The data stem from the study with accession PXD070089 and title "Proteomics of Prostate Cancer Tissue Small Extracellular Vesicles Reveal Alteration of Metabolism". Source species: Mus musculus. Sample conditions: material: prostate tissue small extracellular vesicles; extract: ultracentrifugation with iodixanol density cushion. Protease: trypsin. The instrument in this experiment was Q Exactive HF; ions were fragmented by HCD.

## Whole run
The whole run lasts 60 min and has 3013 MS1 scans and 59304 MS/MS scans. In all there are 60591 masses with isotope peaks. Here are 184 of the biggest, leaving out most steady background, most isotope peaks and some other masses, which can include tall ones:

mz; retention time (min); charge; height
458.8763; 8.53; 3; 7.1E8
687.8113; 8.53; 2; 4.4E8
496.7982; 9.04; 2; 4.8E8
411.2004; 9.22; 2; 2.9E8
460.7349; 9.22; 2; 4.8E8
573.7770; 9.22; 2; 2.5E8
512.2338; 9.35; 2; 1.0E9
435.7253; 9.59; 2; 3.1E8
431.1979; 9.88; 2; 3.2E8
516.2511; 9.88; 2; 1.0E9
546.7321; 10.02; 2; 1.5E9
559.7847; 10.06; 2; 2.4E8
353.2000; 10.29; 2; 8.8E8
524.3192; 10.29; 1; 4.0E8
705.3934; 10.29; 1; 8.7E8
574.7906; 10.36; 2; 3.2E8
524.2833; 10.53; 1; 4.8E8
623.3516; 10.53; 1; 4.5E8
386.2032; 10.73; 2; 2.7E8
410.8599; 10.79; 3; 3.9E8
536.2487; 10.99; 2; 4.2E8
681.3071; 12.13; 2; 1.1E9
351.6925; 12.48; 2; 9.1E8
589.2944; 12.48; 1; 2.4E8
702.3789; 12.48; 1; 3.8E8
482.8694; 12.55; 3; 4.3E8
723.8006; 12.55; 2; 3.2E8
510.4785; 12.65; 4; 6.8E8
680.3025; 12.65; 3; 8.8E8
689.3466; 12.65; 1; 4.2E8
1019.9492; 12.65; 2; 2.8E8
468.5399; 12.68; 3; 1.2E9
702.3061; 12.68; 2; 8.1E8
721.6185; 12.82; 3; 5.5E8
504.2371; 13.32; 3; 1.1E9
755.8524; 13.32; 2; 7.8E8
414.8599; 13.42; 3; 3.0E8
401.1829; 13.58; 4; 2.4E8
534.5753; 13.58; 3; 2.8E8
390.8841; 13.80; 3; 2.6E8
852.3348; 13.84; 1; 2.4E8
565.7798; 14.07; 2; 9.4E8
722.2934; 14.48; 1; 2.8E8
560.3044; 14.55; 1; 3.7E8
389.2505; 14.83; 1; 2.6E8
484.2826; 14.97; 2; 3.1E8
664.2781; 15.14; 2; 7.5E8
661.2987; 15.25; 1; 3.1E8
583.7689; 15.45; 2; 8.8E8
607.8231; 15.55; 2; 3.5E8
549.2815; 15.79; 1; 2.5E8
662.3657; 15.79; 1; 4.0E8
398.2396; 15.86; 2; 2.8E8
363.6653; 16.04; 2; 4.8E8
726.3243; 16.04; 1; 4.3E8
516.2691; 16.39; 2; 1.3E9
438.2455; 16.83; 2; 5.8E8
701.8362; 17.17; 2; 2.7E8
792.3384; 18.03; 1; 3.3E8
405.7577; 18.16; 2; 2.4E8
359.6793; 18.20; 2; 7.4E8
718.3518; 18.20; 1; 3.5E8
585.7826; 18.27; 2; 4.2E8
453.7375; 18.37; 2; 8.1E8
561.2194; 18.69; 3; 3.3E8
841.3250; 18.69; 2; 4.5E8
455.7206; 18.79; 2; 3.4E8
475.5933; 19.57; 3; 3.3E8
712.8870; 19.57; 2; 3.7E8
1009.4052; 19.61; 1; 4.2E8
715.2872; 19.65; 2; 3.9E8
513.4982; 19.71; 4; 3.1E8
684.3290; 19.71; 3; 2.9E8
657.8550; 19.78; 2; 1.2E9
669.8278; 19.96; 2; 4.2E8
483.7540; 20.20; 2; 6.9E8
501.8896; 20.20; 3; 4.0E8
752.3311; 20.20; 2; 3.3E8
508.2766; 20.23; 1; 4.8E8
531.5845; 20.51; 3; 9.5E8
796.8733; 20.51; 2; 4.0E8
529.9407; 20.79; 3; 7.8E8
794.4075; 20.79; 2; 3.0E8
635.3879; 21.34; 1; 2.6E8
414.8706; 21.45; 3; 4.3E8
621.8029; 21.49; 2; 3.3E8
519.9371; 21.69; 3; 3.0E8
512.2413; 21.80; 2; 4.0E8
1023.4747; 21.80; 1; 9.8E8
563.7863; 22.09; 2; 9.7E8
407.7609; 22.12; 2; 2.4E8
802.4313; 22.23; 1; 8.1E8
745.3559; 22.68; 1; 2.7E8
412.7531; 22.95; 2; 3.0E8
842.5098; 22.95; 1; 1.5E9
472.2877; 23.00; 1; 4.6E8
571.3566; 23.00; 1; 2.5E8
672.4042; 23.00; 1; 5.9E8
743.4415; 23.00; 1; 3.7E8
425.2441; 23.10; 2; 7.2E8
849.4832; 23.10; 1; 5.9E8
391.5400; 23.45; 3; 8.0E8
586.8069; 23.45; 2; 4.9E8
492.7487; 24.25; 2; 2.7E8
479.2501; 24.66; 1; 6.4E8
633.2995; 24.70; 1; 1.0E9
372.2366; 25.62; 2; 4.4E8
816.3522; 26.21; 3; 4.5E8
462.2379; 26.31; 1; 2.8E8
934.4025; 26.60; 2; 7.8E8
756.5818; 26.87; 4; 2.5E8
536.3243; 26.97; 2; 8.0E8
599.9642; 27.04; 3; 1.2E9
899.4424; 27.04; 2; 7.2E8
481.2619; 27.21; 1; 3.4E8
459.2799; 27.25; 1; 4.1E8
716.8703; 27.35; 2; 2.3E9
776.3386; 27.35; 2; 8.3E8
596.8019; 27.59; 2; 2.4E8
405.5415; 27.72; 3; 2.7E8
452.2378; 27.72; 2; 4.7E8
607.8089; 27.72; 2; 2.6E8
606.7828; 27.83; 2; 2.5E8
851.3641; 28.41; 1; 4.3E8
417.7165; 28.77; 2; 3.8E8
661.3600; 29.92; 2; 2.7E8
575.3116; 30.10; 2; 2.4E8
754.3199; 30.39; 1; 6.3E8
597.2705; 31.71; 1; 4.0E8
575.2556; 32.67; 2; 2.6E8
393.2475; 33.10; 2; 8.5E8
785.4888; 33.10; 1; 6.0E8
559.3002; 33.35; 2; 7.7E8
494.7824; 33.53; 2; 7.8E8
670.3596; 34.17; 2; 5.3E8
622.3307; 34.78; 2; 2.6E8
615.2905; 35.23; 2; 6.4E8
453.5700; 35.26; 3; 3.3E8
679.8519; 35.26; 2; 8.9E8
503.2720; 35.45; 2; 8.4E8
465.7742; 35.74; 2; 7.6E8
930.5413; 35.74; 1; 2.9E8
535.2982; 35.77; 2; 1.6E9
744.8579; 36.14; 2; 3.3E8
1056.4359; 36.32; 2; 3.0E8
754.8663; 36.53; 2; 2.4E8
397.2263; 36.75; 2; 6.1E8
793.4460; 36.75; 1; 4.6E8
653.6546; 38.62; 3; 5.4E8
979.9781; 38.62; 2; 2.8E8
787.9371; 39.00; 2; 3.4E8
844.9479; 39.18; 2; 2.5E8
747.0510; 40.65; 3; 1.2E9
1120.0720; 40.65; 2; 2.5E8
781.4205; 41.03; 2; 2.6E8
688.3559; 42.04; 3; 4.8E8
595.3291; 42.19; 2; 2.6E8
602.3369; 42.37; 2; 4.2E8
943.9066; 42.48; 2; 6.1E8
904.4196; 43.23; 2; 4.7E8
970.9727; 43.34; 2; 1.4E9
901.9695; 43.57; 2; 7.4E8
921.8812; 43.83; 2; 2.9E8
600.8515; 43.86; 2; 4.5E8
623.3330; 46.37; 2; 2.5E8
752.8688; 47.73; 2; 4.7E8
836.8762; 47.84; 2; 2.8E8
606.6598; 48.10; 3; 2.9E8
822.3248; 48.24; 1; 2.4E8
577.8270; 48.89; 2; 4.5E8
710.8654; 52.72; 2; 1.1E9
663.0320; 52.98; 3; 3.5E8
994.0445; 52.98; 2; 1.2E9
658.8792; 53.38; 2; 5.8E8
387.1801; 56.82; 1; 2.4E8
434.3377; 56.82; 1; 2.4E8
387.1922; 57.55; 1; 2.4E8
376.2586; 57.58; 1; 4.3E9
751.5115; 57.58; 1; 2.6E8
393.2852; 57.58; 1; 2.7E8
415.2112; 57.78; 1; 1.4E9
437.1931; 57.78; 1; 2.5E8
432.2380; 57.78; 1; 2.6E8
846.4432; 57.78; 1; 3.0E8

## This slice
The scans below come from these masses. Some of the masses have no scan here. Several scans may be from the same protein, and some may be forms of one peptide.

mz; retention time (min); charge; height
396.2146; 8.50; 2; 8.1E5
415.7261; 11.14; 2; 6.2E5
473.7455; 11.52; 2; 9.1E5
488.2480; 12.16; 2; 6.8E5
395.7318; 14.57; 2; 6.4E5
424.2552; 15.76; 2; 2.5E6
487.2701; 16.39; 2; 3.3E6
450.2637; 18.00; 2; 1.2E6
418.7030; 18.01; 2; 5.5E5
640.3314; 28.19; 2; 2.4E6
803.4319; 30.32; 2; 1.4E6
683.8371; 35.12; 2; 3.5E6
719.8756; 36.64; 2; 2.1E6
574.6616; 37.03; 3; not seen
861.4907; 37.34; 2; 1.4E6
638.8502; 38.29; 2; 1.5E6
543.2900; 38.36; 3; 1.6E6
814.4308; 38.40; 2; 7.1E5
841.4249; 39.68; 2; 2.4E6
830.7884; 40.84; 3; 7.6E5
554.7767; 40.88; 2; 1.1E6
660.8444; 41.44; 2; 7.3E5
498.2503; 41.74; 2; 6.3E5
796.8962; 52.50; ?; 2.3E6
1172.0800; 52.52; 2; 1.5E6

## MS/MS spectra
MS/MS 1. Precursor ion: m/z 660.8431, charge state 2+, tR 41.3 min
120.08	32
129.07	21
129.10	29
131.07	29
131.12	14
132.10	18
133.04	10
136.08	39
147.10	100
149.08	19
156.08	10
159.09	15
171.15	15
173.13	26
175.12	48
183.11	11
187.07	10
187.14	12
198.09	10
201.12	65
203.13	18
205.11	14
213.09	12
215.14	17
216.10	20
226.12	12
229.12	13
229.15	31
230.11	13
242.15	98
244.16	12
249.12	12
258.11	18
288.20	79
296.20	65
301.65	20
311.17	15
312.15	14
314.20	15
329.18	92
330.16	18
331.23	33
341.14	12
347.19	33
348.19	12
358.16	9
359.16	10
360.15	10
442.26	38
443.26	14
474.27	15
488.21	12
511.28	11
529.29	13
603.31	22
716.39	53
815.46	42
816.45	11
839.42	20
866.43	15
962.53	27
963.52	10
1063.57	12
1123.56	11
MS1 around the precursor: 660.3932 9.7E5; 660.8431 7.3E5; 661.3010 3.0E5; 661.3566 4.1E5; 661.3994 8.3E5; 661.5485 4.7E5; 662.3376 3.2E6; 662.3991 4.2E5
Fragment assignments: imm(F) = 120.08, b2 = 129.07, y1 = 175.12, a3 = 230.11, b3 = 258.11, y2 = 288.20, b4-H2O = 341.14, int. TFV = 348.19, b4 = 359.16, y4 = 474.27, b5-H2O = 488.21, y5 = 603.31, y6 = 716.39, y7 = 815.46, y8 = 962.53, y9 = 1063.57
Assignment: AGETFVLEADIR [0.99]
Protein: Titin (Ttn, A2ASS6)

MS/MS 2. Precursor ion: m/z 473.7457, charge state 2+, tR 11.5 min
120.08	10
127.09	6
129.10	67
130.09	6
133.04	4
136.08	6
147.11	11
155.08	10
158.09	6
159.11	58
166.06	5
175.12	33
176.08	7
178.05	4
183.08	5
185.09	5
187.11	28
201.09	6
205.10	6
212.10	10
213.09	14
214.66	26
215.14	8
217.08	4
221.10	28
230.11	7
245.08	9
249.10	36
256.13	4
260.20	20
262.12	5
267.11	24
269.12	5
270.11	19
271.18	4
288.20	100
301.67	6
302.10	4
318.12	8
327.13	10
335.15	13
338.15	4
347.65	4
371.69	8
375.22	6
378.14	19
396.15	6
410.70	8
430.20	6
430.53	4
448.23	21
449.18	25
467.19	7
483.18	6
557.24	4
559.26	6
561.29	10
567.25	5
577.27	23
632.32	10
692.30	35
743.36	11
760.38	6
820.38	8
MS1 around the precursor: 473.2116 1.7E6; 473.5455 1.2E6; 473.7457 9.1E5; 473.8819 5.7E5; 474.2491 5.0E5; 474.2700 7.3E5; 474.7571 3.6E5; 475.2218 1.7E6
Fragment assignments: y1-H2O = 129.10, y1-NH3 = 130.09, y1 = 147.11, a2 = 159.11, b2 = 187.11, y2 = 260.20, y7-H2O++ = 371.69, y3 = 375.22, y5 = 561.29, y6 = 632.32, y7-NH3 = 743.36, y7 = 760.38
Assignment: SVQAGEDLK [0.99]
Protein: Titin (Ttn, A2ASS6)

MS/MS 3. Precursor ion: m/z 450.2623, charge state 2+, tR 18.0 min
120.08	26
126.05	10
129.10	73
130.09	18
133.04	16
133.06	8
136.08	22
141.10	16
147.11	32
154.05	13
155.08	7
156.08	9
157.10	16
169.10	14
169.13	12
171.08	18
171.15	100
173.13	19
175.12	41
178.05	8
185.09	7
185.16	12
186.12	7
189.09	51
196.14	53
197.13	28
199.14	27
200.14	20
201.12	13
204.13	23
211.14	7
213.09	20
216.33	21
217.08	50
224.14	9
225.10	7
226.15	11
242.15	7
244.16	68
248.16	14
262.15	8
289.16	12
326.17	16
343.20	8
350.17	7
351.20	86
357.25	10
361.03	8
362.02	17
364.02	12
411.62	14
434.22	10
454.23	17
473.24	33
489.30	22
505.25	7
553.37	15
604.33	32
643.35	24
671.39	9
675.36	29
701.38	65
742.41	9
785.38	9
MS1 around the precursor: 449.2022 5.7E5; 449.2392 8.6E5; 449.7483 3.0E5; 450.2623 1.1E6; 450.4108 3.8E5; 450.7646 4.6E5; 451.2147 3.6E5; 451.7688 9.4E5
Fragment assignments: y1-H2O = 129.10, y1-NH3 = 130.09, y1 = 147.11, a2 = 171.15, b2 = 199.14, y2 = 248.16, int. PDL = 326.17, int. LQT = 343.20, y6++ = 351.20, int. PDLQ = 454.23, y4 = 489.30, y5 = 604.33, y6 = 701.38
Assignment: VVPDLQTK [0.99]
Protein: Titin (Ttn, A2ASS6)

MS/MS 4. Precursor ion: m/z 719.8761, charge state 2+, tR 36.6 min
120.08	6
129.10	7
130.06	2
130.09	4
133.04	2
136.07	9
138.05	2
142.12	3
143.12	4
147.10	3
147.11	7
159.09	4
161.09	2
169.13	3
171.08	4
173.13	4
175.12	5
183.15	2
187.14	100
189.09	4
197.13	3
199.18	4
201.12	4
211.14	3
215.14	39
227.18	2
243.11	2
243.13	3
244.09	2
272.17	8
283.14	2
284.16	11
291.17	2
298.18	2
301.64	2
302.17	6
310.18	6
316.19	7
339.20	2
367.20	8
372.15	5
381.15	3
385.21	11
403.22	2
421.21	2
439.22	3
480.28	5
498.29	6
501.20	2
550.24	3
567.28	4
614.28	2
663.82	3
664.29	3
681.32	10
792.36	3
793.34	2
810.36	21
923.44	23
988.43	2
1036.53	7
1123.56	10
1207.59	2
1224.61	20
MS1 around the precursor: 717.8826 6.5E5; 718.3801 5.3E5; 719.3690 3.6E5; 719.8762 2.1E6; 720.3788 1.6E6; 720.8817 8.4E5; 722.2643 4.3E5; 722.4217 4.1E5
Fragment assignments: y1-H2O = 129.10, y1-NH3 = 130.09, imm(Y) = 136.07, y1 = 147.11, int. TS-CO = 161.09, int. TS-H2O = 171.08, int. SL-CO = 173.13, a2 = 187.14, int. TS = 189.09, b2-H2O = 197.13, int. LI-CO = 199.18, int. SL = 201.12, b2 = 215.14, int. LI = 227.18, int. NQ = 243.11, int. IE = 243.13, int. EN = 244.09, int. ITS-H2O = 284.16, b3-H2O = 298.18, int. ITS = 302.17, y2 = 310.18, b3 = 316.19, int. ENQ = 372.15, b4-H2O = 385.21, b4 = 403.22, y3-H2O = 421.21, y3 = 439.22, b5-H2O = 498.29, int. ENQE = 501.20, y4 = 567.28, y5-NH3 = 664.29, y5 = 681.32, y6-H2O = 792.36, y6-NH3 = 793.34, y6 = 810.36, y7 = 923.44, y8 = 1036.53, y9 = 1123.56, y10-NH3 = 1207.59, y10 = 1224.61
Assignment: TITSLIENQEYK [0.99]
Protein: Titin (Ttn, A2ASS6)

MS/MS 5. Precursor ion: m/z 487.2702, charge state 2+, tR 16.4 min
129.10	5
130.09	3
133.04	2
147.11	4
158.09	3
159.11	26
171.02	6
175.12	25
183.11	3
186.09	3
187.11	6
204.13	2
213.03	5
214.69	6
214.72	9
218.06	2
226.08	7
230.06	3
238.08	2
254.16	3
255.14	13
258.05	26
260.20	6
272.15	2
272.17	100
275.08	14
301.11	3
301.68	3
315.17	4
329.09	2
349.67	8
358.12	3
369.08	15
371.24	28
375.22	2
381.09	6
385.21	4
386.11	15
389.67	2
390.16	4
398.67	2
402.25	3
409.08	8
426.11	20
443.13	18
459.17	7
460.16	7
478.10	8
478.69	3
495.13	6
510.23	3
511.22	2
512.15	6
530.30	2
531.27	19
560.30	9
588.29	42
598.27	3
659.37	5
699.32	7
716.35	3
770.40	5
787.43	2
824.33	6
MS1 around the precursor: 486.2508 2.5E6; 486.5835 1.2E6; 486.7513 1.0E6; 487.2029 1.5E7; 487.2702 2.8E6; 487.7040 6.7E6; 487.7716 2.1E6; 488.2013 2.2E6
Fragment assignments: y1-H2O = 129.10, y1-NH3 = 130.09, y1 = 147.11, a2 = 159.11, b2 = 187.11, y2 = 260.20, y5-NH3++ = 272.15, b3 = 315.17, y3 = 375.22, y7-H2O++ = 385.21, y5 = 560.30, y6 = 659.37, y7-NH3 = 770.40, y7 = 787.43
Assignment: SVQVGQDLK [0.90]
Protein: Titin (Ttn, A2ASS6)

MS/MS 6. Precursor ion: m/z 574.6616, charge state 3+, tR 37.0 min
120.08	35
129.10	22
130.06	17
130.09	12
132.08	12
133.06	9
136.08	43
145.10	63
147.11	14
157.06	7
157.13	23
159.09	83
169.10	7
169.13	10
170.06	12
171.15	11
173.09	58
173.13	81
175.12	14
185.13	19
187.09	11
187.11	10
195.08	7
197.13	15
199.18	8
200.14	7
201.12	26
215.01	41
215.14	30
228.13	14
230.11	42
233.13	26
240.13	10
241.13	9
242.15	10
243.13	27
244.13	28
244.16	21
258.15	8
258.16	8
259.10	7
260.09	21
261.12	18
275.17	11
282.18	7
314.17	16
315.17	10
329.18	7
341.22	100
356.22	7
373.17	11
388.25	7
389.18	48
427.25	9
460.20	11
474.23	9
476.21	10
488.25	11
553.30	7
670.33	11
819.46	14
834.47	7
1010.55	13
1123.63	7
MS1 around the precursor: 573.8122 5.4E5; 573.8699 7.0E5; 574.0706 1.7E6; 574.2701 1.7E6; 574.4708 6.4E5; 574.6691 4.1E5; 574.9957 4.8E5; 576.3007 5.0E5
Fragment assignments: y1-H2O = 129.10, y1-NH3 = 130.09, a2 = 145.10, y1 = 147.11, b2 = 173.09, b3 = 244.13, y2 = 244.16, int. AIE = 314.17, y3 = 341.22, int. IEI = 356.22, int. AIEI = 427.25, y5 = 553.30, y9 = 1010.55, y10 = 1123.63
Assignment: TAAIEIITLDKPDPPK [0.99]
Protein: Titin (Ttn, A2ASS6)

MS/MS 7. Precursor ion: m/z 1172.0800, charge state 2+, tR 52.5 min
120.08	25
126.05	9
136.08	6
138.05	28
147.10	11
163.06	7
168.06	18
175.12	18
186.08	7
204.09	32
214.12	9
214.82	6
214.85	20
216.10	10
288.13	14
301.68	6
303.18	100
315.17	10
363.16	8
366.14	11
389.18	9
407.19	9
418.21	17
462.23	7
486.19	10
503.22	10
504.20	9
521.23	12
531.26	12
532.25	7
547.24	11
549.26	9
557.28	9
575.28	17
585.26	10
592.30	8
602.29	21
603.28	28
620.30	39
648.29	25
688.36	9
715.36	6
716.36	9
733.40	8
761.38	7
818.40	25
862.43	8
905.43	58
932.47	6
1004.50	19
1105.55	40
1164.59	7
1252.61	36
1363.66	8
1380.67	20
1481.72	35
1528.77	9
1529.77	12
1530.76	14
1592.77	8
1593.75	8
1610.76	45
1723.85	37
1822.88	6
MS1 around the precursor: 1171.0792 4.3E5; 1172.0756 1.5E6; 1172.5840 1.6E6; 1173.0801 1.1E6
Fragment assignments: imm(F) = 120.08, y1 = 175.12, int. NV = 214.12, int. TN = 216.10, b3-H2O = 288.13, y2 = 303.18, int. TNV = 315.17, int. FTN = 363.16, b4-H2O = 389.18, b4 = 407.19, y3 = 418.21, int. FTNV = 462.23, b5-H2O = 503.22, b5-NH3 = 504.20, b5 = 521.23, y4 = 547.24, a6 = 592.30, b6-H2O = 602.29, b6-NH3 = 603.28, b6 = 620.30, y5 = 648.29, b7-NH3 = 716.36, y6 = 761.38, y7 = 818.40, b8 = 862.43, y8 = 905.43, y9 = 1004.50, y10 = 1105.55, y11 = 1252.61, y12-NH3 = 1363.66, y12 = 1380.67, y13 = 1481.72, y14-H2O = 1592.77, y14-NH3 = 1593.75, y14 = 1610.76, y15 = 1723.85
Assignment: ASFTNVIETQFTVSGLTEDQR [0.99]
Protein: Titin (Ttn, A2ASS6)

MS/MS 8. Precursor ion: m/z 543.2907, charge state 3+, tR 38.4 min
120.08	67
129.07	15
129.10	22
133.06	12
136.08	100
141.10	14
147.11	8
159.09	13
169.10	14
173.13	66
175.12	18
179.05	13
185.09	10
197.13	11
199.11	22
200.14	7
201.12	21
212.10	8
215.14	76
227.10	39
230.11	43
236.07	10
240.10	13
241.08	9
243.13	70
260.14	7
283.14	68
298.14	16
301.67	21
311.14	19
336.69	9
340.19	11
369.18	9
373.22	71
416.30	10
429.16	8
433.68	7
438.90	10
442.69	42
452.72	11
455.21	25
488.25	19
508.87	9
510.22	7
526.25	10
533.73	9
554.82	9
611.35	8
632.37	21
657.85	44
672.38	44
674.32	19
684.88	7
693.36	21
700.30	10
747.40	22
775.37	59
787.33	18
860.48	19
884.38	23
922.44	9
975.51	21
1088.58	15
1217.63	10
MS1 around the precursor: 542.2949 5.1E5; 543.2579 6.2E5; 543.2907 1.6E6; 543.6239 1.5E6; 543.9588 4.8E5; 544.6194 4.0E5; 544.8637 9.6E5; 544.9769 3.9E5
Fragment assignments: y1-H2O = 129.10, y1 = 147.11, y3-NH3++ = 200.14, a2 = 215.14, b2 = 243.13, int. EAP = 298.14, int. PEL = 340.19, y3 = 416.30, y11+++ = 438.90, int. PELD = 455.21, y5 = 632.37, y11++ = 657.85, y12++ = 693.36, y6 = 747.40, y7 = 860.48, y8 = 975.51, y9 = 1088.58, y10 = 1217.63
Assignment: LEAPELDLDSELRK [0.99]
Protein: Titin (Ttn, A2ASS6)

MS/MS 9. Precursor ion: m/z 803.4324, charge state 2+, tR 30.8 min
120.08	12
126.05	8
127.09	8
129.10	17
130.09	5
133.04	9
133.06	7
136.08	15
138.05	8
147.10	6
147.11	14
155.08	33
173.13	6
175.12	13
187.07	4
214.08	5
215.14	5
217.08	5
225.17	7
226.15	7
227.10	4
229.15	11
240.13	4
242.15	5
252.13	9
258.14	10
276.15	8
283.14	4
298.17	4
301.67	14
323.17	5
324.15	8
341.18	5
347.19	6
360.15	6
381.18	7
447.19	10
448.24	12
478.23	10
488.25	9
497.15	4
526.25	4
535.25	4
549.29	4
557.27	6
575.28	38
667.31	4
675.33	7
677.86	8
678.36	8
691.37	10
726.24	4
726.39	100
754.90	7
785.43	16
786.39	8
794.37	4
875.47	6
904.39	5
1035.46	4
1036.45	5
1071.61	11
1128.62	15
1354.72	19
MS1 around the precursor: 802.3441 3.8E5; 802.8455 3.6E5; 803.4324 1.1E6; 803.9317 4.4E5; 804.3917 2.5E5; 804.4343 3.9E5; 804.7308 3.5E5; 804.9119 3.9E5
Fragment assignments: a2 = 127.09, y1-H2O = 129.10, y1-NH3 = 130.09, y1 = 147.11, b2 = 155.08, int. EG = 187.07, int. PE = 227.10, b3 = 252.13, y2-H2O = 258.14, y2 = 276.15, int. PPE = 324.15, y3 = 347.19, int. GPPE = 381.18, y4 = 448.24, b5 = 478.23, b6 = 535.25, y14++ = 677.86, y14++ M+1 = 678.36, y7 = 691.37, y15++ = 726.39, y16++ = 754.90, y9 = 875.47, y11 = 1071.61, y12 = 1128.62, y14 = 1354.72
Assignment: PGPPEGPVAISGVTAEK [0.99]
Protein: Titin (Ttn, A2ASS6)

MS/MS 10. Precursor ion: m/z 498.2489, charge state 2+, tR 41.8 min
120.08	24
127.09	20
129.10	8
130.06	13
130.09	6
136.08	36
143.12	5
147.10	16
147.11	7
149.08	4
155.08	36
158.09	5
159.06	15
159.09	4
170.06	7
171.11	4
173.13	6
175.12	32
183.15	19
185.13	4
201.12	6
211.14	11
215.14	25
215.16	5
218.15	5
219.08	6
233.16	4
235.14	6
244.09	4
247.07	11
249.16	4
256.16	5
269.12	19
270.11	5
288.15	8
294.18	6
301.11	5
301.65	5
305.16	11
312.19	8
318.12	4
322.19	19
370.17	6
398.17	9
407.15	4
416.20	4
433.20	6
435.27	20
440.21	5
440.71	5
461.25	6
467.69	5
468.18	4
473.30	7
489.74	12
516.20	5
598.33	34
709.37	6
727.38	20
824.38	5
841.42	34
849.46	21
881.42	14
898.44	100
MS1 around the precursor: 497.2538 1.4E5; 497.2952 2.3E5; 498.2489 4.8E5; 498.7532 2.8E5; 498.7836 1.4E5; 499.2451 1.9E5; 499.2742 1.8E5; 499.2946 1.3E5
Fragment assignments: imm(F) = 120.08, a2 = 127.09, imm(Y) = 136.08, b2 = 155.08, y1-NH3 = 158.09, y1 = 175.12, int. NE = 244.09, b3 = 269.12, int. GNE = 301.11, y2-NH3 = 305.16, y2 = 322.19, a4 = 370.17, b4 = 398.17, int. NEY = 407.15, y3 = 435.27, precursor-NH3++ = 489.74, y4 = 598.33, y5-H2O = 709.37, y5 = 727.38, y6-NH3 = 824.38, y6 = 841.42, y7-NH3 = 881.42, y7 = 898.44
Assignment: PGNEYIFR [0.99]
Protein: Titin (Ttn, A2ASS6)

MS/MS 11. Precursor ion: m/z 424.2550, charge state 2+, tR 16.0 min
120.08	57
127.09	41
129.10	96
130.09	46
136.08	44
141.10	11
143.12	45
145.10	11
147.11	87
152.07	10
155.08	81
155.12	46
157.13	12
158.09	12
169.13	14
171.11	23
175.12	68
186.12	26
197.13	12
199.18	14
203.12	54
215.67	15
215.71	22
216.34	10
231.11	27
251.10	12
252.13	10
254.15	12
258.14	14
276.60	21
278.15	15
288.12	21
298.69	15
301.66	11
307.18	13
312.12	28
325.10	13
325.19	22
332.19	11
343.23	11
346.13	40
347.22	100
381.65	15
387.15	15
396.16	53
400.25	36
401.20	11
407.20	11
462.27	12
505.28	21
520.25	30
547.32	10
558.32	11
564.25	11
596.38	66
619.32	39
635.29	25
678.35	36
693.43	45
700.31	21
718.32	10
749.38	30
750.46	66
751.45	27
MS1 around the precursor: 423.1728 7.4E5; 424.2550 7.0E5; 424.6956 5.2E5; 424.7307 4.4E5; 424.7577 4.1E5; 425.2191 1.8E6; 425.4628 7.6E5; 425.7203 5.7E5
Fragment assignments: a2 = 127.09, y1-H2O = 129.10, y1-NH3 = 130.09, y1 = 147.11, b2 = 155.08, b3 = 252.13, int. PVG = 254.15, y6++ = 298.69, y3 = 343.23, y7++ = 347.22, y4 = 400.25, b6 = 505.28, y6 = 596.38, y7 = 693.43
Assignment: PGPPVGPVK [0.99]
Protein: Titin (Ttn, A2ASS6)

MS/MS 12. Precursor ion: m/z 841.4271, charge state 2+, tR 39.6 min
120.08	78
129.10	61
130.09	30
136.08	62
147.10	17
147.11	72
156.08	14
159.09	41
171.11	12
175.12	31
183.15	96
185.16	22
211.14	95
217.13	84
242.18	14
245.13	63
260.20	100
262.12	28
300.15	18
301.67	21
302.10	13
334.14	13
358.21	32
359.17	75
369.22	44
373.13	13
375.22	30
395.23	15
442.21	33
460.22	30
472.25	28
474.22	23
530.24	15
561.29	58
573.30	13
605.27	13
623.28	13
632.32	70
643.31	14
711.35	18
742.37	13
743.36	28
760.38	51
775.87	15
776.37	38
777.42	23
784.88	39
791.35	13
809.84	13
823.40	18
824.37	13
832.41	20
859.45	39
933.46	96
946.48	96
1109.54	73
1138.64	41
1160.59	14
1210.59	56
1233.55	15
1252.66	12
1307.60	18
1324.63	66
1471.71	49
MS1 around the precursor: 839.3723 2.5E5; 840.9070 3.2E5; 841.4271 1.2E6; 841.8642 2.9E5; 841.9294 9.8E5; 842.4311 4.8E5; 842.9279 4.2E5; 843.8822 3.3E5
Relative to scan 2, this peptide measures about 735.36 Da heavier. The peaks in common include that scan's y1, y2, y3, y5, y6 and y7.
Fragment assignments: imm(F) = 120.08, y1-H2O = 129.10, y1-NH3 = 130.09, imm(Y) = 136.08, y1 = 147.11, a2 = 183.15, b2 = 211.14, int. PF-CO = 217.13, y2-H2O = 242.18, int. PF = 245.13, y2 = 260.20, int. FN = 262.12, int. GED = 302.10, b3 = 358.21, int. PFN = 359.17, int. AGED = 373.13, y3 = 375.22, int. PFNT = 460.22, b4 = 472.25, y5 = 561.29, b5 = 573.30, int. PFNTY = 623.28, y6 = 632.32, y7-H2O = 742.37, y7-NH3 = 743.36, y7 = 760.38, y14-H2O++ = 775.87, y14-NH3++ = 776.37, y14++ = 784.88, b7 = 823.40, y8 = 859.45, y9 = 946.48, y10 = 1109.54, y11 = 1210.59, y12-NH3 = 1307.60, y12 = 1324.63, y13 = 1471.71
Assignment: LPFNTYSVQAGEDLK [0.99]
Protein: Titin (Ttn, A2ASS6)

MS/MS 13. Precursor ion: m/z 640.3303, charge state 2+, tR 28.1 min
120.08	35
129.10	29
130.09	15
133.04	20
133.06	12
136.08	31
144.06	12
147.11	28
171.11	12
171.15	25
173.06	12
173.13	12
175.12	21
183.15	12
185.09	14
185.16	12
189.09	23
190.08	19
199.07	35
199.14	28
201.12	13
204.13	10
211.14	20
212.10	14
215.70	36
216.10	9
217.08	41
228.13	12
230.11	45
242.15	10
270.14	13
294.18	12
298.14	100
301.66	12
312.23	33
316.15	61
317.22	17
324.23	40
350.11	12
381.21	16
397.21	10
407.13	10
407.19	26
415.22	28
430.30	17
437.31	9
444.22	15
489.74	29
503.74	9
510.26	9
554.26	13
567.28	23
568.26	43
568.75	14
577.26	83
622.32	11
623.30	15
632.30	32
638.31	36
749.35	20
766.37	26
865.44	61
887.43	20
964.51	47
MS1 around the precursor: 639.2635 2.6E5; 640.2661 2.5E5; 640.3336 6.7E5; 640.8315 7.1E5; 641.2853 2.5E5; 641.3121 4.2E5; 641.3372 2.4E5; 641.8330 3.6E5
Fragment assignments: imm(F) = 120.08, y1-H2O = 129.10, y1-NH3 = 130.09, y1 = 147.11, int. VV-CO = 171.15, int. TV-CO = 173.13, a2 = 189.09, b2-H2O = 199.07, int. VV = 199.14, int. TV = 201.12, b2 = 217.08, int. VQ = 228.13, y2 = 294.18, b3-H2O = 298.14, b3 = 316.15, y3 = 381.21, b4-H2O = 397.21, b4 = 415.22, y4 = 510.26, y5 = 567.28, y6 = 638.31, y7-NH3 = 749.35, y7 = 766.37, y8 = 865.44, y9 = 964.51
Assignment: DTVVVQAGESFK [0.99]
Protein: Titin (Ttn, A2ASS6)

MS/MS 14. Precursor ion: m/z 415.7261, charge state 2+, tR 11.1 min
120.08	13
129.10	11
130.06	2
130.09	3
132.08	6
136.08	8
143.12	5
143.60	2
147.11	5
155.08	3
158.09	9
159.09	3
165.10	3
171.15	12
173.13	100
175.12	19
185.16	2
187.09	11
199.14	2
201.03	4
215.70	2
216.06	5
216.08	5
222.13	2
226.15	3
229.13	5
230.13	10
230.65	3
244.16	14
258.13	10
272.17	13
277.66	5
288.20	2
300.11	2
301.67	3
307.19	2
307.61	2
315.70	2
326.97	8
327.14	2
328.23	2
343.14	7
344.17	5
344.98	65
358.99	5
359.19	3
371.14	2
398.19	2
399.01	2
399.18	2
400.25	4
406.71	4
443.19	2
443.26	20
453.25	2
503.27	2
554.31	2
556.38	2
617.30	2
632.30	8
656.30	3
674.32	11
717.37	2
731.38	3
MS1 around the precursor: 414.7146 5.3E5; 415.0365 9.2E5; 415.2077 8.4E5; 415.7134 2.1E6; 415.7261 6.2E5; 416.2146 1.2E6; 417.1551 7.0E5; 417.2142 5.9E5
Fragment assignments: y1-H2O = 129.10, y1-NH3 = 130.09, y1 = 147.11, a2 = 171.15, b2 = 199.14, y2-H2O = 226.15, y2 = 244.16, y5 = 632.30, y6 = 731.38
Assignment: VVEMQPK [0.70]
Protein: Titin (Ttn, A2ASS6), if the peptide is right

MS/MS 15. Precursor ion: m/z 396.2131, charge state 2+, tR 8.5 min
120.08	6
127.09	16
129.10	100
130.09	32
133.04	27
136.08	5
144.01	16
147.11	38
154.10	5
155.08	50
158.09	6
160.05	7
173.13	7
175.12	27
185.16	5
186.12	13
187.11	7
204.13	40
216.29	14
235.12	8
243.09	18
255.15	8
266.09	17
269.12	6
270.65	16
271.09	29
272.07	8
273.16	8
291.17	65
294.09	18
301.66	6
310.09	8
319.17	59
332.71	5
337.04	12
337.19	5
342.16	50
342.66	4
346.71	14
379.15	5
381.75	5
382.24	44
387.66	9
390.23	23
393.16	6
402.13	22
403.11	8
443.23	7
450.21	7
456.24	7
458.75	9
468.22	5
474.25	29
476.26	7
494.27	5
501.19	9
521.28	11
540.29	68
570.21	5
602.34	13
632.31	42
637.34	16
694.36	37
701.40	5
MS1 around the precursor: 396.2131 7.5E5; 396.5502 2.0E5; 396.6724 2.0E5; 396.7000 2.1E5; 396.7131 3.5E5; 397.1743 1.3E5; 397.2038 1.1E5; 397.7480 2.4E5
Fragment assignments: a2 = 127.09, b2 = 155.08, y1-NH3 = 158.09, y1 = 175.12, y2-NH3 = 255.15, int. PGN = 269.12, y5++ = 270.65, y6++ = 319.17, y4 = 443.23, y5 = 540.29, y6 = 637.34, y7 = 694.36
Assignment: PGPPGNPR [0.99]
Protein: Titin (Ttn, A2ASS6)

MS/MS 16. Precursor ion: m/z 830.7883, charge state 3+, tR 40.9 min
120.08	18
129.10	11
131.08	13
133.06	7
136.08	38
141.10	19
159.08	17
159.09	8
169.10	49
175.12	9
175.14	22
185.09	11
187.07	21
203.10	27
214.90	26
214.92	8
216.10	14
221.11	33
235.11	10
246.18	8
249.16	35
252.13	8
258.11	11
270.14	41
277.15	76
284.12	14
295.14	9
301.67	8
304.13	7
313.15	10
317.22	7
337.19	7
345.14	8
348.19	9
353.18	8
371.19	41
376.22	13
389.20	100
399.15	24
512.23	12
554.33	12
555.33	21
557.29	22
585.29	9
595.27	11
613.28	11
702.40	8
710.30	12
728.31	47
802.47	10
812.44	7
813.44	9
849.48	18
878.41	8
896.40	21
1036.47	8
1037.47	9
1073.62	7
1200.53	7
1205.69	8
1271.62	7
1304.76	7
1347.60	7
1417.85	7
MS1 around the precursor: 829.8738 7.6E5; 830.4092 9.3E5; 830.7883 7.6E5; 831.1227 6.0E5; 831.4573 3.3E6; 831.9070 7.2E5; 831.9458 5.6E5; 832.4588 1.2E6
Fragment assignments: y1-H2O = 129.10, a2 = 131.08, b2 = 159.08, b3 = 216.10, y2 = 246.18, b4 = 345.14, b16-H2O++ = 812.44, y9 = 849.48, y21++ = 1073.62, y12 = 1205.69, y13 = 1304.76, y14 = 1417.85
Assignment: SAGEATETLNVIVLDKPGPPTGPVK [0.90]
Protein: Titin (Ttn, A2ASS6)

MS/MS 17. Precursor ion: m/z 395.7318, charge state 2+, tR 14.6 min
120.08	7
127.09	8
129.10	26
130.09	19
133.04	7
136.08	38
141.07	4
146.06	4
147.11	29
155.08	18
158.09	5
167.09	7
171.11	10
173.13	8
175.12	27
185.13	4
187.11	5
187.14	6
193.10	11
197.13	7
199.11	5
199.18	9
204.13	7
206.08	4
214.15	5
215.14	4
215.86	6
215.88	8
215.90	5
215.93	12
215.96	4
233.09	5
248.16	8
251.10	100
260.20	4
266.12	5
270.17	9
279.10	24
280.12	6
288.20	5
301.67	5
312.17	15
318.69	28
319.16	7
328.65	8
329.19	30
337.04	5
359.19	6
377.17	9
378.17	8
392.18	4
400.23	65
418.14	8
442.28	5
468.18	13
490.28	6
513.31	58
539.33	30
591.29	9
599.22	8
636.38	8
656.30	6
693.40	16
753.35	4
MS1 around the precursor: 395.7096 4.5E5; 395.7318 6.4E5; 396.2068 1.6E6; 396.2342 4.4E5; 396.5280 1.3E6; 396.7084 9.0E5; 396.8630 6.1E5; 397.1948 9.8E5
Fragment assignments: a2 = 127.09, b2 = 155.08, y1-NH3 = 158.09, y1 = 175.12, y5++ = 270.17, y2 = 288.20, y6++ = 318.69, y4 = 442.28, y5 = 539.33, y6 = 636.38, y7 = 693.40
Assignment: PGPPGPIR [0.99]
Protein: Titin (Ttn, A2ASS6)

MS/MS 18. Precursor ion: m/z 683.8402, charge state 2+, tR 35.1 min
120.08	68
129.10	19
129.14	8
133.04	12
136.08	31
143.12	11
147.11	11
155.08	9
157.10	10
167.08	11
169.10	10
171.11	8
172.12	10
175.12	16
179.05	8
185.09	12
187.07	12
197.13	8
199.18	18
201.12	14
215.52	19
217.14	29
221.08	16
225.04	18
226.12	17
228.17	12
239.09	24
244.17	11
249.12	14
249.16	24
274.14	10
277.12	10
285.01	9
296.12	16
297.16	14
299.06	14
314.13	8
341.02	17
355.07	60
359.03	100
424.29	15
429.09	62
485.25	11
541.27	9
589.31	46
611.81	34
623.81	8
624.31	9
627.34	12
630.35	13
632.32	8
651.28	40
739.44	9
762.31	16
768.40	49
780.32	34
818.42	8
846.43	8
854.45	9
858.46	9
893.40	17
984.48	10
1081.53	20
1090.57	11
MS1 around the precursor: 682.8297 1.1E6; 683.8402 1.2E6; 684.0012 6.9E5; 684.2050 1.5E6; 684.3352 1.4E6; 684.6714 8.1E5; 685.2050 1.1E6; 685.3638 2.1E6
Fragment assignments: imm(F) = 120.08, a2 = 129.10, imm(Y) = 136.08, b2 = 157.10, y1 = 175.12, y3 = 485.25, y9++ = 541.27, y6 = 768.40, y8 = 984.48, y9 = 1081.53
Assignment: VGEPSEPSVFYR [0.75]
Protein: Titin (Ttn, A2ASS6), if the peptide is right

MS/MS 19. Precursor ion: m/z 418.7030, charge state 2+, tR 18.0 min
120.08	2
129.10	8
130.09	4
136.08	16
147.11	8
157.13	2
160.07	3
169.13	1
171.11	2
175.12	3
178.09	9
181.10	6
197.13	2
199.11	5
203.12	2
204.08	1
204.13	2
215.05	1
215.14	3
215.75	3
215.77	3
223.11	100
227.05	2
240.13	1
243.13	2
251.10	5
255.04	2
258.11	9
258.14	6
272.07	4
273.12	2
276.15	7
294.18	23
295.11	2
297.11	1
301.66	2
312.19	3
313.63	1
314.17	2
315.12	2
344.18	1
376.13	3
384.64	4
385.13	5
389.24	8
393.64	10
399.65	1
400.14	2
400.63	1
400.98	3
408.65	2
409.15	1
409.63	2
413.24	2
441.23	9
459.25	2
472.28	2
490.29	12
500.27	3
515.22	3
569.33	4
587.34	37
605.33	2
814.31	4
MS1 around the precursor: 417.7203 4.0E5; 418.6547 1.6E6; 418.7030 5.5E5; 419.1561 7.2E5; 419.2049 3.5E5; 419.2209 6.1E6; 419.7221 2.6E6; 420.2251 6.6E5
Fragment assignments: imm(F) = 120.08, y1-H2O = 129.10, y1-NH3 = 130.09, y1 = 147.11, a2 = 204.08, y2 = 294.18, y5 = 605.33
Assignment: AC(+57.02)DPVFK [0.45]
Protein: Titin (Ttn, A2ASS6), if the peptide is right

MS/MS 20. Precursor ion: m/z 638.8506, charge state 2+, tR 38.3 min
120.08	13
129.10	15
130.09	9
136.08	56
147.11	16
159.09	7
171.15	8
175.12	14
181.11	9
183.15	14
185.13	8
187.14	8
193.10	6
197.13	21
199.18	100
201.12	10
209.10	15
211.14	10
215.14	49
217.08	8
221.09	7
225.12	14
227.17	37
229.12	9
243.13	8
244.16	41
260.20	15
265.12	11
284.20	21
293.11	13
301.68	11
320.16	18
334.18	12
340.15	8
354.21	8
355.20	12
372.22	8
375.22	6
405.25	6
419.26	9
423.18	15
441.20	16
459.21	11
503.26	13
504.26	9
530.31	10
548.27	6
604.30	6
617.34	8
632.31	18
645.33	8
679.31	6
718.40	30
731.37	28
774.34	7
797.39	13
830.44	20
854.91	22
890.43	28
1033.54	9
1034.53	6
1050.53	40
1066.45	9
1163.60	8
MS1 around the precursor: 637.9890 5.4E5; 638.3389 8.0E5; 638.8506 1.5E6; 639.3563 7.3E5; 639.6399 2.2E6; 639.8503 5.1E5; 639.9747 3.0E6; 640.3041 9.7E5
Fragment assignments: y1-H2O = 129.10, y1-NH3 = 130.09, imm(Y) = 136.08, y1 = 147.11, int. GY-CO = 193.10, a2 = 199.18, int. VE-CO = 201.12, int. GY = 221.09, b2 = 227.17, int. VE = 229.12, y2 = 244.16, b3 = 284.20, int. GYV = 320.16, int. LGY = 334.18, y3-H2O = 354.21, y3-NH3 = 355.20, y3 = 372.22, y4 = 503.26, y5 = 632.31, y6 = 731.37, y7 = 830.44, b9 = 1033.54, y9 = 1050.53, y10 = 1163.60
Assignment: ILGYVVEMQPK [0.99]
Protein: Titin (Ttn, A2ASS6)

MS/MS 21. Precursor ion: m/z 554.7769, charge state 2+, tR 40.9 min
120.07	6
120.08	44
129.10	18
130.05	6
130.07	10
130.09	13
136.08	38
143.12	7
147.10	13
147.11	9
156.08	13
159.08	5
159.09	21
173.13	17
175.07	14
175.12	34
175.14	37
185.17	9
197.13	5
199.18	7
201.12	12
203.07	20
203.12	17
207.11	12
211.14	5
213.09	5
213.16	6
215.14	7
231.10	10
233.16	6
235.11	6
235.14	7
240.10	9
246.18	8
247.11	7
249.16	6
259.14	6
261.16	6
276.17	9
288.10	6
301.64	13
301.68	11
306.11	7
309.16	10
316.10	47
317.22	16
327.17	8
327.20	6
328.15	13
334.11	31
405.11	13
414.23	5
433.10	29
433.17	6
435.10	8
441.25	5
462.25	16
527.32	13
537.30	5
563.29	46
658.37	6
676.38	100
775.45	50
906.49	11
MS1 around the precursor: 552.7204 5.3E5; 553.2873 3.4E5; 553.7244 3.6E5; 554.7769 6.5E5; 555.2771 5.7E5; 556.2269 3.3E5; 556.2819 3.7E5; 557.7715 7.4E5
Fragment assignments: imm(W) = 159.09, a2 = 175.07, y1 = 175.12, int. VL-CO = 185.17, int. LT-H2O = 197.13, b2 = 203.07, int. VL = 213.16, int. LT = 215.14, y2-NH3 = 259.14, y2 = 276.17, a3 = 306.11, b3-H2O = 316.10, b3 = 334.11, b4 = 433.17, y3 = 462.25, y4 = 563.29, y5-H2O = 658.37, y5 = 676.38, y6 = 775.45, y7 = 906.49
Assignment: DSMVLTWTR [0.99]
Protein: Titin (Ttn, A2ASS6)

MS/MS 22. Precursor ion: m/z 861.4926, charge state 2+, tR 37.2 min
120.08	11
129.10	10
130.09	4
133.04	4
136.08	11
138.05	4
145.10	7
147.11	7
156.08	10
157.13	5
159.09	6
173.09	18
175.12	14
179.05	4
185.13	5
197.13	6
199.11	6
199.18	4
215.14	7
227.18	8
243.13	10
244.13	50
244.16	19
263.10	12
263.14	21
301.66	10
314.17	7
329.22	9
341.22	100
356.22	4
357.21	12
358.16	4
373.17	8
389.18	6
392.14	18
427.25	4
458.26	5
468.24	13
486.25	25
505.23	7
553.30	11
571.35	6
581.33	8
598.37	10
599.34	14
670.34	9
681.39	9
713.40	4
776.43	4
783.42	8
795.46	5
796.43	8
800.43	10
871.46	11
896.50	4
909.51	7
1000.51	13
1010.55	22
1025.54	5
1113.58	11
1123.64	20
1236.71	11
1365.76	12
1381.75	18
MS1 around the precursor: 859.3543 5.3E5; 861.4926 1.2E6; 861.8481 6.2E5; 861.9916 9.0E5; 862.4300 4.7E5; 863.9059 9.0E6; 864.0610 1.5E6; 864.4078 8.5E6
The same neutral mass as scan 6, in a different charge state and at about the same time. Recurring here: scan 6's b2, b3, y1, y2, y3, y5, y9 and y10.
Fragment assignments: y1-H2O = 129.10, y1-NH3 = 130.09, a2 = 145.10, y1 = 147.11, int. AI-CO = 157.13, b2 = 173.09, int. AI = 185.13, int. IT-H2O = 197.13, int. II-CO = 199.18, int. IT = 215.14, int. II = 227.18, int. IE = 243.13, b3 = 244.13, y2 = 244.16, int. AIE = 314.17, a4 = 329.22, y3 = 341.22, int. IEI = 356.22, b4 = 357.21, int. AIEI = 427.25, a5 = 458.26, b5-H2O = 468.24, b5 = 486.25, y5 = 553.30, a6 = 571.35, b6-H2O = 581.33, b6 = 599.34, y6 = 681.39, b8-H2O = 795.46, y8 = 909.51, y9 = 1010.55, y10 = 1123.64, y11 = 1236.71, y12 = 1365.76, b13 = 1381.75
Assignment: TAAIEIITLDKPDPPK [0.99]
Protein: Titin (Ttn, A2ASS6)

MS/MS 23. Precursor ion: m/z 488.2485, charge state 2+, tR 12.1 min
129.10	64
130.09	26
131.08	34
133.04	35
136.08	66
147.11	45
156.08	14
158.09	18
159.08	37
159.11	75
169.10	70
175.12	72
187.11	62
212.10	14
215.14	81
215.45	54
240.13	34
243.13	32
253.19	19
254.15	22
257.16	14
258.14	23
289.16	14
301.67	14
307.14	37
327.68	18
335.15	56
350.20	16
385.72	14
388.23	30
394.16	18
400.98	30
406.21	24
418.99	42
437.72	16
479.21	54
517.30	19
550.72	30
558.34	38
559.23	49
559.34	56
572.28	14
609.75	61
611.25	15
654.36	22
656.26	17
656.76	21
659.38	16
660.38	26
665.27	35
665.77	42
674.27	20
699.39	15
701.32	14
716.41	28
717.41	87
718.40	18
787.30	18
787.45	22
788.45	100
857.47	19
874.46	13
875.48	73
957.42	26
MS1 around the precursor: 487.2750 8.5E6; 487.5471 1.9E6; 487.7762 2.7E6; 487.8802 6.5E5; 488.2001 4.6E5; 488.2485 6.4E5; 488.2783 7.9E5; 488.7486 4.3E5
Fragment assignments: y1-H2O = 129.10, y1-NH3 = 130.09, a2 = 131.08, imm(Y) = 136.08, y1 = 147.11, b2 = 159.08, y2-H2O = 257.16, y2-NH3 = 258.14, y5++ = 327.68, y7++ = 437.72, y4 = 517.30, b5 = 572.28, y5 = 654.36, b6 = 701.32
Assignment: TGYHLEQK [0.95]
Protein: Titin (Ttn, A2ASS6)

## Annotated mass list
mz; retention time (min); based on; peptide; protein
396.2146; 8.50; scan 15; PGPPGNPR; Ttn
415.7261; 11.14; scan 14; VVEMQPK (uncertain); Ttn, if the peptide is right
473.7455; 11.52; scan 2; SVQAGEDLK; Ttn
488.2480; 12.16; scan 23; TGYHLEQK; Ttn
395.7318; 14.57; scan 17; PGPPGPIR; Ttn
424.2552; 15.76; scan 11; PGPPVGPVK; Ttn
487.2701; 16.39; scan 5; SVQVGQDLK; Ttn
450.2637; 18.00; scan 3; VVPDLQTK; Ttn
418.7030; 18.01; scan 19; AC(+57.02)DPVFK (only a guess); Ttn, if the peptide is right
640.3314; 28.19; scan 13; DTVVVQAGESFK; Ttn
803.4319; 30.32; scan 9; PGPPEGPVAISGVTAEK; Ttn
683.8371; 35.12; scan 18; VGEPSEPSVFYR (uncertain); Ttn, if the peptide is right
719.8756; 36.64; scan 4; TITSLIENQEYK; Ttn
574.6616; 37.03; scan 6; TAAIEIITLDKPDPPK; Ttn
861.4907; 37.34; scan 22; TAAIEIITLDKPDPPK; Ttn
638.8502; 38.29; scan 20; ILGYVVEMQPK; Ttn
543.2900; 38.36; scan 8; LEAPELDLDSELRK; Ttn
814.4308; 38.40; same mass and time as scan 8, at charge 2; LEAPELDLDSELRK; Ttn
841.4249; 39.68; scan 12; LPFNTYSVQAGEDLK; Ttn
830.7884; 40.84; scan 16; SAGEATETLNVIVLDKPGPPTGPVK; Ttn
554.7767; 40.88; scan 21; DSMVLTWTR; Ttn
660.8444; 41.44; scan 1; AGETFVLEADIR; Ttn
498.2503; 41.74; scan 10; PGNEYIFR; Ttn
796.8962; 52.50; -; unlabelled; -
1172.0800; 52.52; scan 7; ASFTNVIETQFTVSGLTEDQR; Ttn

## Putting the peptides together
- Scans 1, 2, 3, 4, 5, 6, 7, 8, 9, 10, 11, 12, 13, 15, 16, 17, 20, 21, 22 and 23: 19 peptides of Titin (Ttn, A2ASS6). These scans cover residues 22523-22530, 23545-23552, 23606-23617, 24014-24038, 24340-24351, 24426-24442, 25029-25037, 25101-25116, 25359-25379, 25808-25821, 26033-26043, 26105-26119, 26194-26202, 26326-26333, 26510-26521, 26657-26664, 26705-26713 and 27277-27284 of its 35213 residues. Scans 14, 18 and 19 may belong here too.